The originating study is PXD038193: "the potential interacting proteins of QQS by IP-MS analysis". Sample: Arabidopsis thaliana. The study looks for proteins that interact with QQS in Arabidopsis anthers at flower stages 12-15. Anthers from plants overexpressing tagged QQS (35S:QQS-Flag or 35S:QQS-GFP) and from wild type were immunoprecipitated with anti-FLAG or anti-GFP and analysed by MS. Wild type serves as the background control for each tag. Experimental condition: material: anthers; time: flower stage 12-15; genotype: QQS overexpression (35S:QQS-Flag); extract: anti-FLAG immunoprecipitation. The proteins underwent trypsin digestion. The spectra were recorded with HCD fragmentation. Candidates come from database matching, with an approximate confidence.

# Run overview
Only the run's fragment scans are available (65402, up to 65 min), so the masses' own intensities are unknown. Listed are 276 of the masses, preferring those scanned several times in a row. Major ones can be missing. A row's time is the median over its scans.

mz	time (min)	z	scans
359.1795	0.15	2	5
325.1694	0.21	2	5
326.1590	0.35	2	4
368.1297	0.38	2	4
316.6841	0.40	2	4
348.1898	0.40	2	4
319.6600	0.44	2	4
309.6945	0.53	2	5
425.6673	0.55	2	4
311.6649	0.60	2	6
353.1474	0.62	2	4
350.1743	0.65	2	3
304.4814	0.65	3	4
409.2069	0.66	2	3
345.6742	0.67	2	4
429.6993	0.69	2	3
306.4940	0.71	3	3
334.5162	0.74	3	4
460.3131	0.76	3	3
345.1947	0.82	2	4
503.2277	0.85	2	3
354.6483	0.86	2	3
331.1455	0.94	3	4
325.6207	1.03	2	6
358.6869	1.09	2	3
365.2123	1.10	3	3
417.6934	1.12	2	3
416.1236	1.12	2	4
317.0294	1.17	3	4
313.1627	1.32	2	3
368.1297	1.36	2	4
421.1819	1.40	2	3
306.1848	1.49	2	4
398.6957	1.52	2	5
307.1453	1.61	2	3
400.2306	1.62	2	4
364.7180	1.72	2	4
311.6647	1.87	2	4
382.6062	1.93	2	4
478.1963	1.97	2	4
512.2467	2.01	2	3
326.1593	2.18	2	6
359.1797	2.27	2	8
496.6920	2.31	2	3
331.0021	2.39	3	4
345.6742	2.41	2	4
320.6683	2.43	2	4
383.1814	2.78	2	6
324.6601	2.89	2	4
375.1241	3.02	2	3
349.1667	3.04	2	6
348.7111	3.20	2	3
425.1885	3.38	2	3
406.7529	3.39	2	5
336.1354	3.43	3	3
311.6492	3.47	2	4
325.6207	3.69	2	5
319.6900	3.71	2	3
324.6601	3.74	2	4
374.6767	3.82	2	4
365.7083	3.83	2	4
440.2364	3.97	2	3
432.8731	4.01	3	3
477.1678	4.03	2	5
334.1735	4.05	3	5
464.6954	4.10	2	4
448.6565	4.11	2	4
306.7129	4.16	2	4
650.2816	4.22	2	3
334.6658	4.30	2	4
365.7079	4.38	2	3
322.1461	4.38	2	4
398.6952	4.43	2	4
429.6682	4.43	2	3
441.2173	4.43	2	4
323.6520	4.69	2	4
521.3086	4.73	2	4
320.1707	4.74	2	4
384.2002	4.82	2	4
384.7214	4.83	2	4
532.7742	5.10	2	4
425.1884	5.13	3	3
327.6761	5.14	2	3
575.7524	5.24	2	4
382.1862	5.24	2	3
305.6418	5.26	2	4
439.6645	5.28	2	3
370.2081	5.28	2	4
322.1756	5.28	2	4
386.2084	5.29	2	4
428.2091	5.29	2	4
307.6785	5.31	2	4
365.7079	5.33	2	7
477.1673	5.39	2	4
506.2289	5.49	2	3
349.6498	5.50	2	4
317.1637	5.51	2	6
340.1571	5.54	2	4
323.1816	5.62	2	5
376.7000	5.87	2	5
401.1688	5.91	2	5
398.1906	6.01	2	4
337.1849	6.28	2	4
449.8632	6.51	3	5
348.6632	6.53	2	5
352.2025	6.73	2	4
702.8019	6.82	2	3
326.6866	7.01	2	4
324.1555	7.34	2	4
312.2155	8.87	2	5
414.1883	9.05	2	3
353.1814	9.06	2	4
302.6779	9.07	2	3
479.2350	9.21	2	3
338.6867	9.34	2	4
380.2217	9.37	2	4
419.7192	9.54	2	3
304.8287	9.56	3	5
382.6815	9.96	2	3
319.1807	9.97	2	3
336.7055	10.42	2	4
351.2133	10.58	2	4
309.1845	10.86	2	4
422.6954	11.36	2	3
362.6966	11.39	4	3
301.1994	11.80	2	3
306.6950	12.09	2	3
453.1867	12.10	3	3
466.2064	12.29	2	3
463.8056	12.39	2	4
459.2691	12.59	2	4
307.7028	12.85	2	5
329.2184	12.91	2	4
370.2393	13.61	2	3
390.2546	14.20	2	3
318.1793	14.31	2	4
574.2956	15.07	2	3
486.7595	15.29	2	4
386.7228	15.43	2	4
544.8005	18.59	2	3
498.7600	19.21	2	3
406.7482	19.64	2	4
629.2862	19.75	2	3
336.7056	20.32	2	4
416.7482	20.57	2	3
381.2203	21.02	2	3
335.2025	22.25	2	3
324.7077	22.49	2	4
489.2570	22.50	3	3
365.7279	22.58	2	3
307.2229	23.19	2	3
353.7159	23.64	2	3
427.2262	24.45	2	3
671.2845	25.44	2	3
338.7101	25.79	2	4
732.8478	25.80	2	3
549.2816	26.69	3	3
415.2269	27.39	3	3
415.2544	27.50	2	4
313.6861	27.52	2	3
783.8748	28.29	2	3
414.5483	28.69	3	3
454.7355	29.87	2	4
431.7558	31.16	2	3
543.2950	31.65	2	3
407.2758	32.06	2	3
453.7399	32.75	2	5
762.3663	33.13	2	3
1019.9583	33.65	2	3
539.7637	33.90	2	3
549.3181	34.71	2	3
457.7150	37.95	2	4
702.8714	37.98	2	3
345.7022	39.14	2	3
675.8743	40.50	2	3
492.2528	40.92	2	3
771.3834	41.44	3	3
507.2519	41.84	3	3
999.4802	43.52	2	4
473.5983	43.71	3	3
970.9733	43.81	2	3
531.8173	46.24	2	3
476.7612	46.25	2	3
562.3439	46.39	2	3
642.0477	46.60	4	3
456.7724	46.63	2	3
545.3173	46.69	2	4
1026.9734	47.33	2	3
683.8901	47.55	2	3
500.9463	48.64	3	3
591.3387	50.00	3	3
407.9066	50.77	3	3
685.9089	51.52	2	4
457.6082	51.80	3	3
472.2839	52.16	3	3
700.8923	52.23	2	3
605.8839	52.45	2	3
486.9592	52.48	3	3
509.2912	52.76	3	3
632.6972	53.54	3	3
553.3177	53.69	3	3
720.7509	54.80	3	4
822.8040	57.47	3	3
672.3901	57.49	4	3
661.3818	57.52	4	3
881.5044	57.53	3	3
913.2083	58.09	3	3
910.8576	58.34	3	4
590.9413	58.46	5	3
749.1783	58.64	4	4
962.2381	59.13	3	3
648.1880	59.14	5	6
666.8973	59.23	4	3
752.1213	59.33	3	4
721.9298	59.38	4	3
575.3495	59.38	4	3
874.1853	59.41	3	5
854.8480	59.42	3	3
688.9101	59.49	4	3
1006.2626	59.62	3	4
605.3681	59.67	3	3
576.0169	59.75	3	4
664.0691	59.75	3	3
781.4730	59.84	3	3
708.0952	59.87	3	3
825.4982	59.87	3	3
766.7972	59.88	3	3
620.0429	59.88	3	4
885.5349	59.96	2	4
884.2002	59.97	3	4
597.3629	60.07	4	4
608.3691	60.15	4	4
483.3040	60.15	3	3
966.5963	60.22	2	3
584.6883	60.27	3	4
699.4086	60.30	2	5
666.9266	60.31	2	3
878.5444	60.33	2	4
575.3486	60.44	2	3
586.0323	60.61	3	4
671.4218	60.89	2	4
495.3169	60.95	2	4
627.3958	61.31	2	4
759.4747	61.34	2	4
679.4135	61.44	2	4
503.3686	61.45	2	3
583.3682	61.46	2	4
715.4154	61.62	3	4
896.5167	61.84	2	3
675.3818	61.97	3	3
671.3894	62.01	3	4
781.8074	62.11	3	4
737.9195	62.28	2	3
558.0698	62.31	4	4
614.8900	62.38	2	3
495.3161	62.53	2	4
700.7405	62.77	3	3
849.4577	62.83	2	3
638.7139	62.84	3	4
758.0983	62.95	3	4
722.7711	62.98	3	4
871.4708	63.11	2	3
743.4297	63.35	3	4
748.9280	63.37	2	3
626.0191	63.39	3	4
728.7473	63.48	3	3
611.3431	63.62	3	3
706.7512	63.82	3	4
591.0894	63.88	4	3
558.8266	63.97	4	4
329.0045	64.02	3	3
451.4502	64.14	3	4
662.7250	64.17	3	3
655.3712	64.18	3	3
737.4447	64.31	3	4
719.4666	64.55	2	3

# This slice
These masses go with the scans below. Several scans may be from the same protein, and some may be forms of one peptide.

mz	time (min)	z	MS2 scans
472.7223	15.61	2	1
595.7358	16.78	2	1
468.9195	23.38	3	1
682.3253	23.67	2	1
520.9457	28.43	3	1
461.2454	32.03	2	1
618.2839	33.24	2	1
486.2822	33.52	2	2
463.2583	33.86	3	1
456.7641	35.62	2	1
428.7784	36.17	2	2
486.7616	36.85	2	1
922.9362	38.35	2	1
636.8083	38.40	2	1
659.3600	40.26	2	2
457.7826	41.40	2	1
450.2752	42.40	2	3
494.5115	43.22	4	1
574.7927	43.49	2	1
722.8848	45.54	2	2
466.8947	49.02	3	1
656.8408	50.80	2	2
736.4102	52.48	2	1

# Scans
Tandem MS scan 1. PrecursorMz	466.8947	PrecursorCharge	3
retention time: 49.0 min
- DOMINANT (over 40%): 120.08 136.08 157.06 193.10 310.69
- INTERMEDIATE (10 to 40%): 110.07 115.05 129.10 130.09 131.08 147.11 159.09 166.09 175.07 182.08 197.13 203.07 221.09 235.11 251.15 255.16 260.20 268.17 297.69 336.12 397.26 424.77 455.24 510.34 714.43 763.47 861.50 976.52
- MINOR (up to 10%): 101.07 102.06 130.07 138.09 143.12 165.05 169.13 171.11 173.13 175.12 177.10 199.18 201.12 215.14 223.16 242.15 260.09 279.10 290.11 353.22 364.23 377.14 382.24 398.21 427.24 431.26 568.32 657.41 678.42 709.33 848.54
Interpretation: SDGYDFGFLHIK (0.99)
Protein: Uncharacterized protein AT4g09520 (At4g09520, Q9M0P1)
Ions assigned: 120.08 = F immonium | 136.08 = Y immonium | 193.10 = internal-GY-CO | 175.07 = a(2) | 714.43 = y(6) | 203.07 = b(2) | 147.11 = y(1) | 397.26 = y(3) | 336.12 = internal-DGY | 221.09 = internal-GY | 251.15 = internal-LH | 129.10 = y(1)-H2O | 110.07 = H immonium | 130.09 = y(1)-NH3 | 976.52 = y(8) | 510.34 = y(4) | 260.20 = y(2) | 861.50 = y(7) | 455.24 = internal-GFLH | 279.10 = internal-YD | 657.41 = y(5) | 260.09 = b(3) | 223.16 = internal-LH-CO | 431.26 = y(7)++ | 364.23 = internal-LHI

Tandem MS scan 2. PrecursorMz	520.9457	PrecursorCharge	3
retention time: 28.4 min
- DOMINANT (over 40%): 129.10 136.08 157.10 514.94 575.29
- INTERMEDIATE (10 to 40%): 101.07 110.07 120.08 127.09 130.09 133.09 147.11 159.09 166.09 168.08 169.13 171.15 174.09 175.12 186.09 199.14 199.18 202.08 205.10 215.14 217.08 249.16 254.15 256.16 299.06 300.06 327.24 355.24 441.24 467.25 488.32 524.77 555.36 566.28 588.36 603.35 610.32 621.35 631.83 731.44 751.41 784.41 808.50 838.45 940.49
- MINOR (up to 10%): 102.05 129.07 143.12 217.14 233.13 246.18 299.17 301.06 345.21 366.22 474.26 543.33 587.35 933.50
Interpretation: QGLITDSDKDSILR (0.99)
Protein: Argininosuccinate lyase, chloroplastic (At5g10920, Q9LEU8)
Ions assigned: 575.29 = y(10)++ | 514.94 = precursor-H2O+++ | 175.12 = y(1) | 467.25 = y(8)++ | 603.35 = y(5) | 524.77 = y(9)++ | 101.07 = a(1) | 488.32 = y(4) | 631.83 = y(11)++ | 168.08 = b(2)-H2O | 610.32 = b(6)-H2O | 566.28 = y(10)-H2O++ | 731.44 = y(6) | 186.09 = b(2) | 366.22 = y(6)++ | 299.17 = b(3) | 933.50 = y(8)

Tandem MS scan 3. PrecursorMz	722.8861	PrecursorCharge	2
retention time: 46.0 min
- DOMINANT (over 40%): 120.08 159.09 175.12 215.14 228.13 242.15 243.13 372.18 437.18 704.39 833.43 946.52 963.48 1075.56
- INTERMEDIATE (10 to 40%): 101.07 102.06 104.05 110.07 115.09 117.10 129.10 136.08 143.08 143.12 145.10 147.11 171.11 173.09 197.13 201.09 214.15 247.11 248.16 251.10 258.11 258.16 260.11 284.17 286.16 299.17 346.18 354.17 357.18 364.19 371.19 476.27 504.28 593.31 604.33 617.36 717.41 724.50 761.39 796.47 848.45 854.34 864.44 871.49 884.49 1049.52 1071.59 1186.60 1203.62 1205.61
Interpretation: AAVQELESLTLDR (0.99)
Protein: Conserved oligomeric Golgi complex subunit 2 (AT9943_LOCUS16582, A0A7G2F0N3)
Ions assigned: 1075.56 = y(9) | 833.43 = y(7) | 372.18 = internal-ELE | 704.39 = y(6) | 946.52 = y(8) | 242.15 = b(3) | 175.12 = y(1) | 504.28 = y(4) | 1203.62 = y(10) | 593.31 = y(10)-H2O++ | 101.07 = Q immonium | 143.08 = b(2) | 357.18 = internal-VQE | 214.15 = a(3) | 102.06 = E immonium | 371.19 = internal-QEL | 1186.60 = y(10)-NH3 | 299.17 = internal-AVQ | 115.09 = a(2) | 617.36 = y(5)

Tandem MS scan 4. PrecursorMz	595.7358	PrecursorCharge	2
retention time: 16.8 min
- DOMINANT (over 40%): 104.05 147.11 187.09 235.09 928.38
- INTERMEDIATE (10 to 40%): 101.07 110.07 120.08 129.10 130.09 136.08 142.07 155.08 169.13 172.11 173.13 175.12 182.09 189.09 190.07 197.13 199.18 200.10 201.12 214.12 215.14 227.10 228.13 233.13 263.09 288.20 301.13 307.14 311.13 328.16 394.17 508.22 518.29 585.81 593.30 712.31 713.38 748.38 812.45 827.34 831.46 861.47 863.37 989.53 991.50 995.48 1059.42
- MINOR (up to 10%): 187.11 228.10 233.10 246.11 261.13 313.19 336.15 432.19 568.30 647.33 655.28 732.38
Interpretation: MMTDGFNSC(+57.02)K (0.99)
Protein: Glutamate--glyoxylate aminotransferase 2 (GGAT2, Q9S7E9)
Ions assigned: 235.09 = a(2) | 928.38 = y(8) | 104.05 = M immonium | 147.11 = y(1) | 129.10 = y(1)-H2O | 712.31 = y(6) | 263.09 = b(2) | 130.09 = y(1)-NH3 | 827.34 = y(7) | 394.17 = y(3) | 508.22 = y(4) | 120.08 = F immonium | 307.14 = y(2) | 1059.42 = y(9) | 655.28 = y(5)

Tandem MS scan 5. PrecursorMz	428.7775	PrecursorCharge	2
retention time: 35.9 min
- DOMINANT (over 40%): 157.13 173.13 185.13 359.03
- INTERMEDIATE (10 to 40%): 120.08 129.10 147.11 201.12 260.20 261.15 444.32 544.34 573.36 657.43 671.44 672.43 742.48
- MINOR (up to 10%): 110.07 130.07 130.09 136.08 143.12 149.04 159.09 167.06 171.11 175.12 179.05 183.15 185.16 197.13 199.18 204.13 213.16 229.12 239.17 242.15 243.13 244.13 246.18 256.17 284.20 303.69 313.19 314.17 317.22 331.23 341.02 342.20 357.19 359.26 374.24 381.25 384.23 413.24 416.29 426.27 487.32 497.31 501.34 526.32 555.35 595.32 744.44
Interpretation: ALVELALK (0.99)
Protein: Argininosuccinate lyase, chloroplastic (At5g10920, Q9LEU8)
Ions assigned: 157.13 = a(2) | 185.13 = b(2) | 672.43 = y(6) | 201.12 = internal-VE-CO | 573.36 = y(5) | 129.10 = y(1)-H2O | 147.11 = y(1) | 444.32 = y(4) | 260.20 = y(2) | 413.24 = b(4) | 229.12 = internal-VE | 284.20 = b(3) | 342.20 = internal-LVE | 331.23 = y(3) | 185.16 = internal-LV-CO | 130.09 = y(1)-NH3 | 314.17 = internal-ELA | 526.32 = b(5) | 213.16 = internal-LV | 555.35 = y(5)-H2O | 243.13 = internal-EL

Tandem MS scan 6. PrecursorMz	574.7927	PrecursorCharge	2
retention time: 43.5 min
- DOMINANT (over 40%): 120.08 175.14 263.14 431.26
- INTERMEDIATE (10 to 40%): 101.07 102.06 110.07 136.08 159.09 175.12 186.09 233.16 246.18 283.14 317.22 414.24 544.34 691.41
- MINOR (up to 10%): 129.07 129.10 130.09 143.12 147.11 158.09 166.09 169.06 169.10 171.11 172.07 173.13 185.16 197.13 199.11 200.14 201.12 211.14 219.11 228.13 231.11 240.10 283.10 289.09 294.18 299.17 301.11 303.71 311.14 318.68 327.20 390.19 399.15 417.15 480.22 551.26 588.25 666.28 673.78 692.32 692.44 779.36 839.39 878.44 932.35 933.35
Interpretation: QVVSLC(+57.02)QAPF (0.45)
Protein: Glutamate--glyoxylate aminotransferase 2 (GGAT2, Q9S7E9), if the peptide is right
Ions assigned: 120.08 = F immonium | 263.14 = y(2) | 101.07 = a(1) | 414.24 = b(4) | 228.13 = b(2) | 166.09 = y(1) | 327.20 = b(3) | 200.14 = a(2)

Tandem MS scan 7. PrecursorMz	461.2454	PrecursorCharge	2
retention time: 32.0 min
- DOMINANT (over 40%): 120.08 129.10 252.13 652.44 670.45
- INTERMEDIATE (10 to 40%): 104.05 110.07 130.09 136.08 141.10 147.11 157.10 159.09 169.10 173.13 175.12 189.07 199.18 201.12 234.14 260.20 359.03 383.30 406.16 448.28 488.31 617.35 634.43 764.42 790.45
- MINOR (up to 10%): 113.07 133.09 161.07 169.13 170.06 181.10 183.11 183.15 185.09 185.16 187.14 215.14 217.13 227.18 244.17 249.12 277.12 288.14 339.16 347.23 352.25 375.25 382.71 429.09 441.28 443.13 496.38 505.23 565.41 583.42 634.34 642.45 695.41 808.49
Interpretation: MGVWTLSK (0.99)
Protein: hypothetical protein (AT9943_LOCUS3133, A0A7G2E0N8)
Ions assigned: 129.10 = y(1)-H2O | 104.05 = M immonium | 147.11 = y(1) | 790.45 = y(7) | 234.14 = y(2) | 189.07 = b(2) | 130.09 = y(1)-NH3 | 159.09 = W immonium | 448.28 = y(4) | 347.23 = y(3) | 288.14 = b(3) | 161.07 = a(2)

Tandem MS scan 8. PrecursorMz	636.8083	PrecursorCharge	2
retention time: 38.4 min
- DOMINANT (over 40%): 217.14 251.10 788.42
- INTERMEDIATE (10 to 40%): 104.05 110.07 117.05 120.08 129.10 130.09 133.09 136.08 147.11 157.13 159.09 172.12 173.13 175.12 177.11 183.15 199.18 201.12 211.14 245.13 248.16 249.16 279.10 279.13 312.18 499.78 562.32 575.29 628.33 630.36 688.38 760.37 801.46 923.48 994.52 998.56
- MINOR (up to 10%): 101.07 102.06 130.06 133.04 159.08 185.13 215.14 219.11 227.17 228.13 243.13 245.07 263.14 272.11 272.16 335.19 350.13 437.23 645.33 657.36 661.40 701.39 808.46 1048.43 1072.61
Interpretation: DYADFVNLSTK (0.99)
Protein: Conserved oligomeric Golgi complex subunit 2 (AT9943_LOCUS16582, A0A7G2F0N3)
Ions assigned: 251.10 = a(2) | 136.08 = Y immonium | 279.10 = b(2) | 120.08 = F immonium | 147.11 = y(1) | 129.10 = y(1)-H2O | 994.52 = y(9) | 923.48 = y(8) | 248.16 = y(2) | 130.09 = y(1)-NH3 | 562.32 = y(5) | 335.19 = y(3) | 808.46 = y(7) | 350.13 = b(3)

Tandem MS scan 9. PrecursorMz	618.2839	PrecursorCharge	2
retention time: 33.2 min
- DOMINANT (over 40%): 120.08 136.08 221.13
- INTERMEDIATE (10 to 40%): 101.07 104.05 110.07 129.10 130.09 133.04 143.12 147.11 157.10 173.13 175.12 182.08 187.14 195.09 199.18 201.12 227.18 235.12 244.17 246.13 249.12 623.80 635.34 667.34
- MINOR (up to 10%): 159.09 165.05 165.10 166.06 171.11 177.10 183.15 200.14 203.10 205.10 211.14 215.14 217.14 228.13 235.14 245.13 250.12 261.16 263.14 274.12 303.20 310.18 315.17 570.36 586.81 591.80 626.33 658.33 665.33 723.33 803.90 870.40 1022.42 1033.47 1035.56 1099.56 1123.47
Interpretation: TTYFSWDSTK (0.75)
Protein: Villin-3 (VLN3, O81645), if the peptide is right
Ions assigned: 120.08 = F immonium | 136.08 = Y immonium | 129.10 = y(1)-H2O | 147.11 = y(1) | 130.09 = y(1)-NH3 | 1033.47 = y(8) | 870.40 = y(7) | 159.09 = W immonium | 723.33 = y(6) | 203.10 = b(2)

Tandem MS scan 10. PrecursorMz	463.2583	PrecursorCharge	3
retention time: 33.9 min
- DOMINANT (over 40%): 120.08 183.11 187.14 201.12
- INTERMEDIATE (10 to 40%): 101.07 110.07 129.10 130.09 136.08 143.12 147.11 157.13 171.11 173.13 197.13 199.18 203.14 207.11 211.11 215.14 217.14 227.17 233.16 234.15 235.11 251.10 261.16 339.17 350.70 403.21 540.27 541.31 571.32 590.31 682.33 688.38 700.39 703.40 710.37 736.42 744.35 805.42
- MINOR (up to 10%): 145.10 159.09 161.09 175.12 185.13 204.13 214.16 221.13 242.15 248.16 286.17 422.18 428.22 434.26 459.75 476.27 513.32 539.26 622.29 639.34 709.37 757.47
Interpretation: EVQLISFHTVSK (0.99)
Protein: Glutamate--glyoxylate aminotransferase 2 (GGAT2, Q9S7E9)
Ions assigned: 120.08 = F immonium | 201.12 = a(2) | 129.10 = y(1)-H2O | 339.17 = b(3)-H2O | 147.11 = y(1) | 101.07 = Q immonium | 403.21 = y(7)++ | 805.42 = y(7) | 110.07 = H immonium | 234.15 = y(2) | 571.32 = y(5) | 211.11 = b(2)-H2O | 130.09 = y(1)-NH3 | 434.26 = y(4) | 286.17 = y(5)++ | 459.75 = y(8)++

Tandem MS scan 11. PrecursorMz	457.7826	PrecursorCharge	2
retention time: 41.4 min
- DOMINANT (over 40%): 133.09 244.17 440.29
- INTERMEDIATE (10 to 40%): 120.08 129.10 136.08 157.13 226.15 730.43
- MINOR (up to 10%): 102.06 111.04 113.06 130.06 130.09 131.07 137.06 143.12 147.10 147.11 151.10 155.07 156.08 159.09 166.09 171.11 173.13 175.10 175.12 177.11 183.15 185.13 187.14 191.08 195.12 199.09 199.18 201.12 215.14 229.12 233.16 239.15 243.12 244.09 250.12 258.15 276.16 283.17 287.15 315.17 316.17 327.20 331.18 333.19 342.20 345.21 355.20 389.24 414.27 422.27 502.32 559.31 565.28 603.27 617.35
Interpretation: ALIDLIEK (0.80); else ALLDIIEK (0.05)
The I/L forms fit the peaks equally well.
Protein: a variant or close relative of Conserved oligomeric Golgi complex subunit 2 (AT9943_LOCUS16582, A0A7G2F0N3)
Ions assigned (first sequence): 157.13 = a(2) | 129.10 = y(1)-H2O | 730.43 = y(6) | 147.11 = y(1) | 185.13 = b(2) | 617.35 = y(5) | 130.09 = y(1)-NH3 | 258.15 = y(2)-H2O | 502.32 = y(4) | 389.24 = y(3) | 276.16 = y(2) | 102.06 = E immonium

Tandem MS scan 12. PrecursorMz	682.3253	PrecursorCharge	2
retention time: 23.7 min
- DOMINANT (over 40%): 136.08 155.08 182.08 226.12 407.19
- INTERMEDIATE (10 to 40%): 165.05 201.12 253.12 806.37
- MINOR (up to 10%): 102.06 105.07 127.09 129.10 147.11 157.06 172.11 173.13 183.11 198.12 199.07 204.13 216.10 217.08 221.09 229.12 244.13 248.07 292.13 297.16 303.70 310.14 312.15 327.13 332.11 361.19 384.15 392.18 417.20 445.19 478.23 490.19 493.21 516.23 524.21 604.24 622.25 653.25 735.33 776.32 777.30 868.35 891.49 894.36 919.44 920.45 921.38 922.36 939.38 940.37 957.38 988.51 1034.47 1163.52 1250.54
Interpretation: ISEDIALEC(+57.02)EGK (0.99)
Protein: Photosystem I reaction center subunit N, chloroplastic (PSAN, P49107)
Ions assigned: 806.37 = y(7) | 201.12 = b(2) | 493.21 = y(4) | 622.25 = y(5) | 445.19 = b(4) | 735.33 = y(6) | 173.13 = a(2) | 1250.54 = y(11) | 1034.47 = y(9) | 102.06 = E immonium | 204.13 = y(2) | 183.11 = b(2)-H2O | 1163.52 = y(10) | 920.45 = y(8) isotope | 919.44 = y(8) | 312.15 = b(3)-H2O | 129.10 = y(1)-H2O | 604.24 = y(5)-H2O | 147.11 = y(1)

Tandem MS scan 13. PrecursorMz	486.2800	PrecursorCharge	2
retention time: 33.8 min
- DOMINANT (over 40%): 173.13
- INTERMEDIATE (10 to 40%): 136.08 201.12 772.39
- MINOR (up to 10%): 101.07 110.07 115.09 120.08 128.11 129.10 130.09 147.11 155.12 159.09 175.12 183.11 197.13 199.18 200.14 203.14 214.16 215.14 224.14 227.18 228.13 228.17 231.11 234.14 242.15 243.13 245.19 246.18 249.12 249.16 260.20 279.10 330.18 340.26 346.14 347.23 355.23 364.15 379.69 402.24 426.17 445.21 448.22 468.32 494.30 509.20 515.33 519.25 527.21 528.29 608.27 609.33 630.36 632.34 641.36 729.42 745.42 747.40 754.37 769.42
Interpretation: ELVDLINR (0.90)
Protein: Conserved oligomeric Golgi complex subunit 2 (AT9943_LOCUS16582, A0A7G2F0N3)
Ions assigned: 630.36 = y(5) | 215.14 = a(2) | 729.42 = y(6) | 515.33 = y(4) | 175.12 = y(1) | 402.24 = y(3) | 243.13 = b(2)

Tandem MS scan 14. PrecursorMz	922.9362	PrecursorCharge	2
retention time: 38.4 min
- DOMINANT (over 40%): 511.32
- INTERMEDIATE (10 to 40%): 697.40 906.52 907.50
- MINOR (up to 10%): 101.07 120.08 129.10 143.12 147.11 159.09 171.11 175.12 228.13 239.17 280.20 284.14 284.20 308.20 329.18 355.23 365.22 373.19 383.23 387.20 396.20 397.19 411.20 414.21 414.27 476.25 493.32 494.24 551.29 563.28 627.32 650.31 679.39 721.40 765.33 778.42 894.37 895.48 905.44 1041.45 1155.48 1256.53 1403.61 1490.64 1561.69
Interpretation: AVIASFTNFEDSSSNQK (0.90)
Protein: hypothetical protein (AT9943_LOCUS3133, A0A7G2E0N8)
Ions assigned: 284.20 = b(3) | 171.11 = b(2) | 1256.53 = y(11) | 143.12 = a(2) | 894.37 = y(8) | 1490.64 = y(13) | 650.31 = y(6) | 765.33 = y(7) | 355.23 = b(4) | 1155.48 = y(10) | 1041.45 = y(9) | 476.25 = y(4) | 1403.61 = y(12) | 120.08 = F immonium | 563.28 = y(5) | 101.07 = Q immonium | 129.10 = y(1)-H2O | 147.11 = y(1)

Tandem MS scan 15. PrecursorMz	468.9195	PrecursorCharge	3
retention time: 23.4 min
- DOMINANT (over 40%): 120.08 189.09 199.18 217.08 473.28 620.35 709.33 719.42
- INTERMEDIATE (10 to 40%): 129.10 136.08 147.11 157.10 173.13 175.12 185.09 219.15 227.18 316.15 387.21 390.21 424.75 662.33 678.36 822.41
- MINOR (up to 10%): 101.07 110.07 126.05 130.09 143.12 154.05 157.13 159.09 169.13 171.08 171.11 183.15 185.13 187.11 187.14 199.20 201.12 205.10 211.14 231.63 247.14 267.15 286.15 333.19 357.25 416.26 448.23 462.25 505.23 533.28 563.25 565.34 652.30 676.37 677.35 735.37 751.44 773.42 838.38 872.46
Interpretation: PVQHAPLVDC(+57.02)IR (0.70)
Protein: hypothetical protein (AT9943_LOCUS3133, A0A7G2E0N8), if the peptide is right
Ions assigned: 175.12 = y(1) | 662.33 = y(5) | 110.07 = H immonium | 533.28 = b(5) | 563.25 = y(4) | 872.46 = y(7) | 448.23 = y(3) | 101.07 = Q immonium | 231.63 = b(4)++ | 462.25 = b(4) | 169.13 = a(2) | 267.15 = b(5)++

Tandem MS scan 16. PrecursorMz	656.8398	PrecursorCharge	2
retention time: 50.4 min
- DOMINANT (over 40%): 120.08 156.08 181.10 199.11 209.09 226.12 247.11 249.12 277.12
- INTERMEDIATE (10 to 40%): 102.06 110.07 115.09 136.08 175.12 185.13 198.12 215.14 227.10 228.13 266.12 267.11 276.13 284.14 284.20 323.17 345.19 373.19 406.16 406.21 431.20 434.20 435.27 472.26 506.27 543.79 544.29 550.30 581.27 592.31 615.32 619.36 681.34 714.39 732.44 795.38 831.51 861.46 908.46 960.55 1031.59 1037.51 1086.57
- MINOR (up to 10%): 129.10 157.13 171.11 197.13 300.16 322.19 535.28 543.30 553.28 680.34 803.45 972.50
Interpretation: EPPQFVALFQH (0.99)
Protein: Villin-3 (VLN3, O81645)
Ions assigned: 156.08 = y(1) | 120.08 = F immonium | 226.12 = internal-PQ | 199.11 = a(2) | 209.09 = b(2)-H2O | 615.32 = y(5) | 431.20 = y(3) | 544.29 = y(4) | 110.07 = H immonium | 581.27 = b(5)-H2O | 373.19 = internal-PQF | 434.20 = b(4)-H2O | 267.11 = y(2)-NH3 | 185.13 = internal-AL | 714.39 = y(6) | 1086.57 = y(9) | 861.46 = y(7) | 198.12 = internal-PQ-CO | 284.14 = y(2) | 276.13 = internal-QF | 592.31 = y(10)++ | 284.20 = internal-VAL | 227.10 = b(2) | 543.79 = y(9)++ | 266.12 = y(2)-H2O | 323.17 = internal-PPQ | 102.06 = a(1) | 472.26 = internal-PQFV | 171.11 = internal-VA | 535.28 = y(9)-NH3++ | 157.13 = internal-AL-CO | 543.30 = internal-PQFVA | 680.34 = b(6)-H2O | 972.50 = y(8)-NH3

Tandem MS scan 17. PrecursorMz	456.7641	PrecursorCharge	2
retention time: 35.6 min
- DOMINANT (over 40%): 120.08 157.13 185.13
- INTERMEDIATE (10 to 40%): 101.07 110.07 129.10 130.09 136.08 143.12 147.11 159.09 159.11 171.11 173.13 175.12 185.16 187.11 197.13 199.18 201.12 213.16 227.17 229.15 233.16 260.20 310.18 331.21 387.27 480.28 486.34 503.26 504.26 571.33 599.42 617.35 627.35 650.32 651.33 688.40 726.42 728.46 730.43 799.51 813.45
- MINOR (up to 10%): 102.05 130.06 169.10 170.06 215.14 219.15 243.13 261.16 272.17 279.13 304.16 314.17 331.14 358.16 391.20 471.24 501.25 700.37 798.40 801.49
Interpretation: VSVFGIYK (0.99)
Protein: DNA replication licensing factor MCM3 (MCM3, Q9FL33)
Ions assigned: 120.08 = F immonium | 129.10 = y(1)-H2O | 136.08 = Y immonium | 813.45 = y(7) | 310.18 = y(2) | 159.11 = a(2) | 147.11 = y(1) | 187.11 = b(2) | 627.35 = y(5) | 480.28 = y(4) | 726.42 = y(6) | 130.09 = y(1)-NH3 | 391.20 = internal-SVFG | 169.10 = b(2)-H2O | 304.16 = internal-VFG

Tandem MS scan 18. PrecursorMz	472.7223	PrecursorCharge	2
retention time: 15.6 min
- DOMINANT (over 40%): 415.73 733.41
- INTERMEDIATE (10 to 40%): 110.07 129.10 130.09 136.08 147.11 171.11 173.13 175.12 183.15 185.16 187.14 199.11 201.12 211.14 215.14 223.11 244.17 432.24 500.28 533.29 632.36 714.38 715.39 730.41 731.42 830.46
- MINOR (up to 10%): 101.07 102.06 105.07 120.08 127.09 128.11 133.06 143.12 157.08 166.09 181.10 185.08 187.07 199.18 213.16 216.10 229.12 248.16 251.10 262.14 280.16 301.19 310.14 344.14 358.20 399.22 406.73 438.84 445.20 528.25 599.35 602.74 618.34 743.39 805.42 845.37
Interpretation: VTDFGYDK (0.90)
Protein: non-specific serine/threonine protein kinase (At1g52540, A0A178W473)
Ions assigned: 201.12 = b(2) | 147.11 = y(1) | 129.10 = y(1)-H2O | 136.08 = Y immonium | 173.13 = a(2) | 130.09 = y(1)-NH3 | 120.08 = F immonium | 845.37 = y(7) | 445.20 = b(4)-H2O | 262.14 = y(2)
Looks chimeric with: LPTVTPSTK [z=2] - 211.14 = b(2) | 248.16 = y(2) | 432.24 = y(4) | 533.29 = y(5) | 632.36 = y(6) | 733.41 = y(7) | 830.46 = y(8)

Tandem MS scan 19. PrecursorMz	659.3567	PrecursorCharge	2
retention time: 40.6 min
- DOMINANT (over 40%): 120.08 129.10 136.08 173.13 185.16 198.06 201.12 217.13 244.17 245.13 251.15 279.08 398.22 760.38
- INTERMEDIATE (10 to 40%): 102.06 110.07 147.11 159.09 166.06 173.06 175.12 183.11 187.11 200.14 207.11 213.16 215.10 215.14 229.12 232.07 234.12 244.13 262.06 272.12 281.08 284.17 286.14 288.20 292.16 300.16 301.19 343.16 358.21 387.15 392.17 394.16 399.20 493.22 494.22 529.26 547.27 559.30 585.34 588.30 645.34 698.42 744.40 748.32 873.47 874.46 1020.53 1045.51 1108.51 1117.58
Interpretation: VDAAETLFLNPK (0.75)
Protein: Uncharacterized protein T26I12.40 (T26I12.40, Q9M3D3), if the peptide is right
Ions assigned: 129.10 = y(1)-H2O | 120.08 = F immonium | 244.17 = y(2) | 147.11 = y(1) | 358.21 = y(3) | 215.10 = b(2) | 102.06 = E immonium | 187.11 = a(2) | 286.14 = b(3)
Looks chimeric with: DGVDWVFVDHK [z=2] - 173.06 = b(2) | 272.12 = b(3) | 284.17 = y(2) | 387.15 = b(4) | 399.20 = y(3) | 645.34 = y(5) | 744.40 = y(6) | 1045.51 = y(8)

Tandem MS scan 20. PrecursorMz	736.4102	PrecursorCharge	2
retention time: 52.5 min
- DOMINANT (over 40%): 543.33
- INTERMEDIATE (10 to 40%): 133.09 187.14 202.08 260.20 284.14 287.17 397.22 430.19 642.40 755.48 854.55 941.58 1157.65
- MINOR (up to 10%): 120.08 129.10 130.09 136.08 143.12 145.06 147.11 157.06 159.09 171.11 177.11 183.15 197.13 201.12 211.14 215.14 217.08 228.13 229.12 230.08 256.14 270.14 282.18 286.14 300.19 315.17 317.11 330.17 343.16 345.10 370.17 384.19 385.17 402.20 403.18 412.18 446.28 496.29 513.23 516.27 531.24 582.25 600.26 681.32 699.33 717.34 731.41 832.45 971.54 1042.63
Interpretation: SGGLDTSVIVPWLK (0.99)
Protein: Conserved oligomeric Golgi complex subunit 2 (AT9943_LOCUS16582, A0A7G2F0N3)
Ions assigned: 543.33 = y(4) | 202.08 = b(3) | 287.17 = a(4) | 284.14 = internal-PW | 397.22 = internal-PWL | 755.48 = y(6) | 642.40 = y(5) | 260.20 = y(2) | 941.58 = y(8) | 1157.65 = y(10) | 430.19 = b(5) | 854.55 = y(7) | 1042.63 = y(9) | 143.12 = internal-GL-CO | 315.17 = b(4) | 343.16 = internal-GGLD | 147.11 = y(1) | 145.06 = b(2) | 286.14 = internal-GLD | 699.33 = b(8)-H2O | 217.08 = internal-DT | 531.24 = b(6) | 171.11 = internal-GL | 256.14 = internal-PW-CO | 446.28 = y(3) | 513.23 = b(6)-H2O | 129.10 = y(1)-H2O | 412.18 = b(5)-H2O | 229.12 = internal-LD | 330.17 = internal-LDT | 130.09 = y(1)-NH3 | 282.18 = internal-SVI-H2O | 201.12 = internal-LD-CO | 600.26 = b(7)-H2O | 403.18 = internal-DTSV | 228.13 = internal-GGL | 159.09 = W immonium | 300.19 = internal-SVI | 717.34 = b(8) | 197.13 = internal-VP | 402.20 = a(5) | 496.29 = internal-IVPW

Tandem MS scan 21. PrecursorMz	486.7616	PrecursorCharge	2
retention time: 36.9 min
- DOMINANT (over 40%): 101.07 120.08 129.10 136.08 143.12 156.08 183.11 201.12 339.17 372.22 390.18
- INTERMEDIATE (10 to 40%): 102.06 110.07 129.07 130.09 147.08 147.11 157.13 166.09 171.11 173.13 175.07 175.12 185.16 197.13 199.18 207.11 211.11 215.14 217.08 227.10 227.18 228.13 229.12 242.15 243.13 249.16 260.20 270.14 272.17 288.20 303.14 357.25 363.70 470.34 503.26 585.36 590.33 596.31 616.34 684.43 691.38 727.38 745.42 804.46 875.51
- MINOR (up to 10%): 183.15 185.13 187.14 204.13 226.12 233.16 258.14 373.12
Interpretation: EVQLISFH (0.99)
Protein: Glutamate--glyoxylate aminotransferase 2 (GGAT2, Q9S7E9)
Ions assigned: 156.08 = y(1) | 201.12 = a(2) | 120.08 = F immonium | 339.17 = b(3)-H2O | 390.18 = y(3) | 101.07 = Q immonium | 110.07 = H immonium | 503.26 = y(4) | 102.06 = a(1) | 211.11 = b(2)-H2O | 363.70 = y(6)-H2O++ | 303.14 = y(2) | 229.12 = b(2) | 616.34 = y(5) | 727.38 = y(6)-NH3

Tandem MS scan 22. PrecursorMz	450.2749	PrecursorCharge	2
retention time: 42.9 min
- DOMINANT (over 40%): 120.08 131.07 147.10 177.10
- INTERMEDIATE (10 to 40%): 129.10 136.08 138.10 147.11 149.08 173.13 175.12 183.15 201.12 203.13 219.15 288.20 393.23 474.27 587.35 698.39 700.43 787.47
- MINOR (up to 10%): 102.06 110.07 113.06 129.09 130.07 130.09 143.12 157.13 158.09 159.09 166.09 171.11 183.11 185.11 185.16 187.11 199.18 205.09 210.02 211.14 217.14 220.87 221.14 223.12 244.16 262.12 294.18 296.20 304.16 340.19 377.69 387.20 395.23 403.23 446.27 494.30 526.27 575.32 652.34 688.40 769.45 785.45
Interpretation: IPIEWLK as its M+1 isotope (0.80)
Protein: Uncharacterized protein T26I12.40 (T26I12.40, Q9M3D3), if the peptide is right
Ions assigned: 393.23 = y(6)++ | 129.10 = y(1)-H2O | 147.11 = y(1) | 183.15 = a(2) | 130.09 = y(1)-NH3 | 159.09 = W immonium | 785.45 = y(6) | 575.32 = y(4) | 211.14 = b(2) | 688.40 = y(5) | 102.06 = E immonium | 446.27 = y(3)

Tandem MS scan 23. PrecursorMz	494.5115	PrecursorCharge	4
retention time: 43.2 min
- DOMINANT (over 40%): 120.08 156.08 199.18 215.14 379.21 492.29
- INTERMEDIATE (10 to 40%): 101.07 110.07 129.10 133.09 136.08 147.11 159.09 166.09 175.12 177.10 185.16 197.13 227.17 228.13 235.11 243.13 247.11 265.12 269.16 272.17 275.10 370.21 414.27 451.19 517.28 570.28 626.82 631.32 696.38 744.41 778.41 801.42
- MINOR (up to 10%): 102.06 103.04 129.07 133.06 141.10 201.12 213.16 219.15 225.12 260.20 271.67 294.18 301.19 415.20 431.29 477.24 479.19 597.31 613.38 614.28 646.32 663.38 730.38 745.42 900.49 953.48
Interpretation: KTAIQAAEDFVASENRPK (0.99)
Protein: Villin-3 (VLN3, O81645)
Ions assigned: 120.08 = F immonium | 129.10 = y(1)-H2O | 801.42 = y(7) | 147.11 = y(1) | 414.27 = b(4) | 101.07 = Q immonium | 102.06 = E immonium | 730.38 = y(6) | 900.49 = y(8) | 271.67 = b(5)++ | 646.32 = y(11)++ | 301.19 = b(3)

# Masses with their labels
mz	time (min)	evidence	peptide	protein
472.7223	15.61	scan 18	VTDFGYDK	non-specific serine/threonine protein kinase (A0A178W473)
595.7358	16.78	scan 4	MMTDGFNSC(+57.02)K	GGAT2
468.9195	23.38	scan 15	PVQHAPLVDC(+57.02)IR (uncertain)	hypothetical protein (A0A7G2E0N8), if the peptide is right
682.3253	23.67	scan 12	ISEDIALEC(+57.02)EGK	PSAN
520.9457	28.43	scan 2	QGLITDSDKDSILR	At5g10920
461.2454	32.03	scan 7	MGVWTLSK	hypothetical protein (A0A7G2E0N8)
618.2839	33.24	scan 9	TTYFSWDSTK (uncertain)	VLN3, if the peptide is right
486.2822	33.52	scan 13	ELVDLINR	Conserved oligomeric Golgi complex subunit 2 (A0A7G2F0N3)
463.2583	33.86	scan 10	EVQLISFHTVSK	GGAT2
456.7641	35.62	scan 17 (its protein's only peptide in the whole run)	VSVFGIYK	MCM3 (rests on one peptide)
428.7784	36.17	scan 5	ALVELALK	At5g10920
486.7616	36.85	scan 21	EVQLISFH	GGAT2
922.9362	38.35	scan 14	AVIASFTNFEDSSSNQK	hypothetical protein (A0A7G2E0N8)
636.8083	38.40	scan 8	DYADFVNLSTK	Conserved oligomeric Golgi complex subunit 2 (A0A7G2F0N3)
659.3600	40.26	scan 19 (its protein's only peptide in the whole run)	VDAAETLFLNPK (uncertain)	T26I12.40, if the peptide is right (rests on one peptide)
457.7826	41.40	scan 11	ALIDLIEK (I or L uncertain)	a variant or close relative of Conserved oligomeric Golgi complex subunit 2 (A0A7G2F0N3)
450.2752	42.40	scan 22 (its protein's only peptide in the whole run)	IPIEWLK as its M+1 isotope (uncertain)	T26I12.40, if the peptide is right (rests on one peptide)
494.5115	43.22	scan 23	KTAIQAAEDFVASENRPK	VLN3
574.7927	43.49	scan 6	QVVSLC(+57.02)QAPF (only a guess)	GGAT2, if the peptide is right
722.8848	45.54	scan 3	AAVQELESLTLDR	Conserved oligomeric Golgi complex subunit 2 (A0A7G2F0N3)
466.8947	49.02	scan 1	SDGYDFGFLHIK	Uncharacterized protein AT4g09520 (Q9M0P1)
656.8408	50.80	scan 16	EPPQFVALFQH	VLN3
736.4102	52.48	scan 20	SGGLDTSVIVPWLK	Conserved oligomeric Golgi complex subunit 2 (A0A7G2F0N3)

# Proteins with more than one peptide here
- Scans 2 and 5: 2 peptides of Argininosuccinate lyase, chloroplastic (At5g10920, Q9LEU8). These scans cover residues 104-117 and 194-201 of its 517 residues.
- Scans 3, 8, 11, 13 and 20: 5 peptides of Conserved oligomeric Golgi complex subunit 2 (AT9943_LOCUS16582, A0A7G2F0N3) or of its close relatives.
- Scans 4, 10 and 21: 3 peptides of Glutamate--glyoxylate aminotransferase 2 (GGAT2, Q9S7E9). These scans cover residues 280-291 and 369-378 of its 481 residues. Scan 6 may belong here too.
- Scans 7 and 14: 2 peptides of hypothetical protein (AT9943_LOCUS3133, A0A7G2E0N8). These scans cover residues 182-189 and 227-243 of its 599 residues. Scan 15 may belong here too.
- Scans 16 and 23: 2 peptides of Villin-3 (VLN3, O81645). These scans cover residues 304-321 and 479-489 of its 965 residues. Scan 9 may belong here too.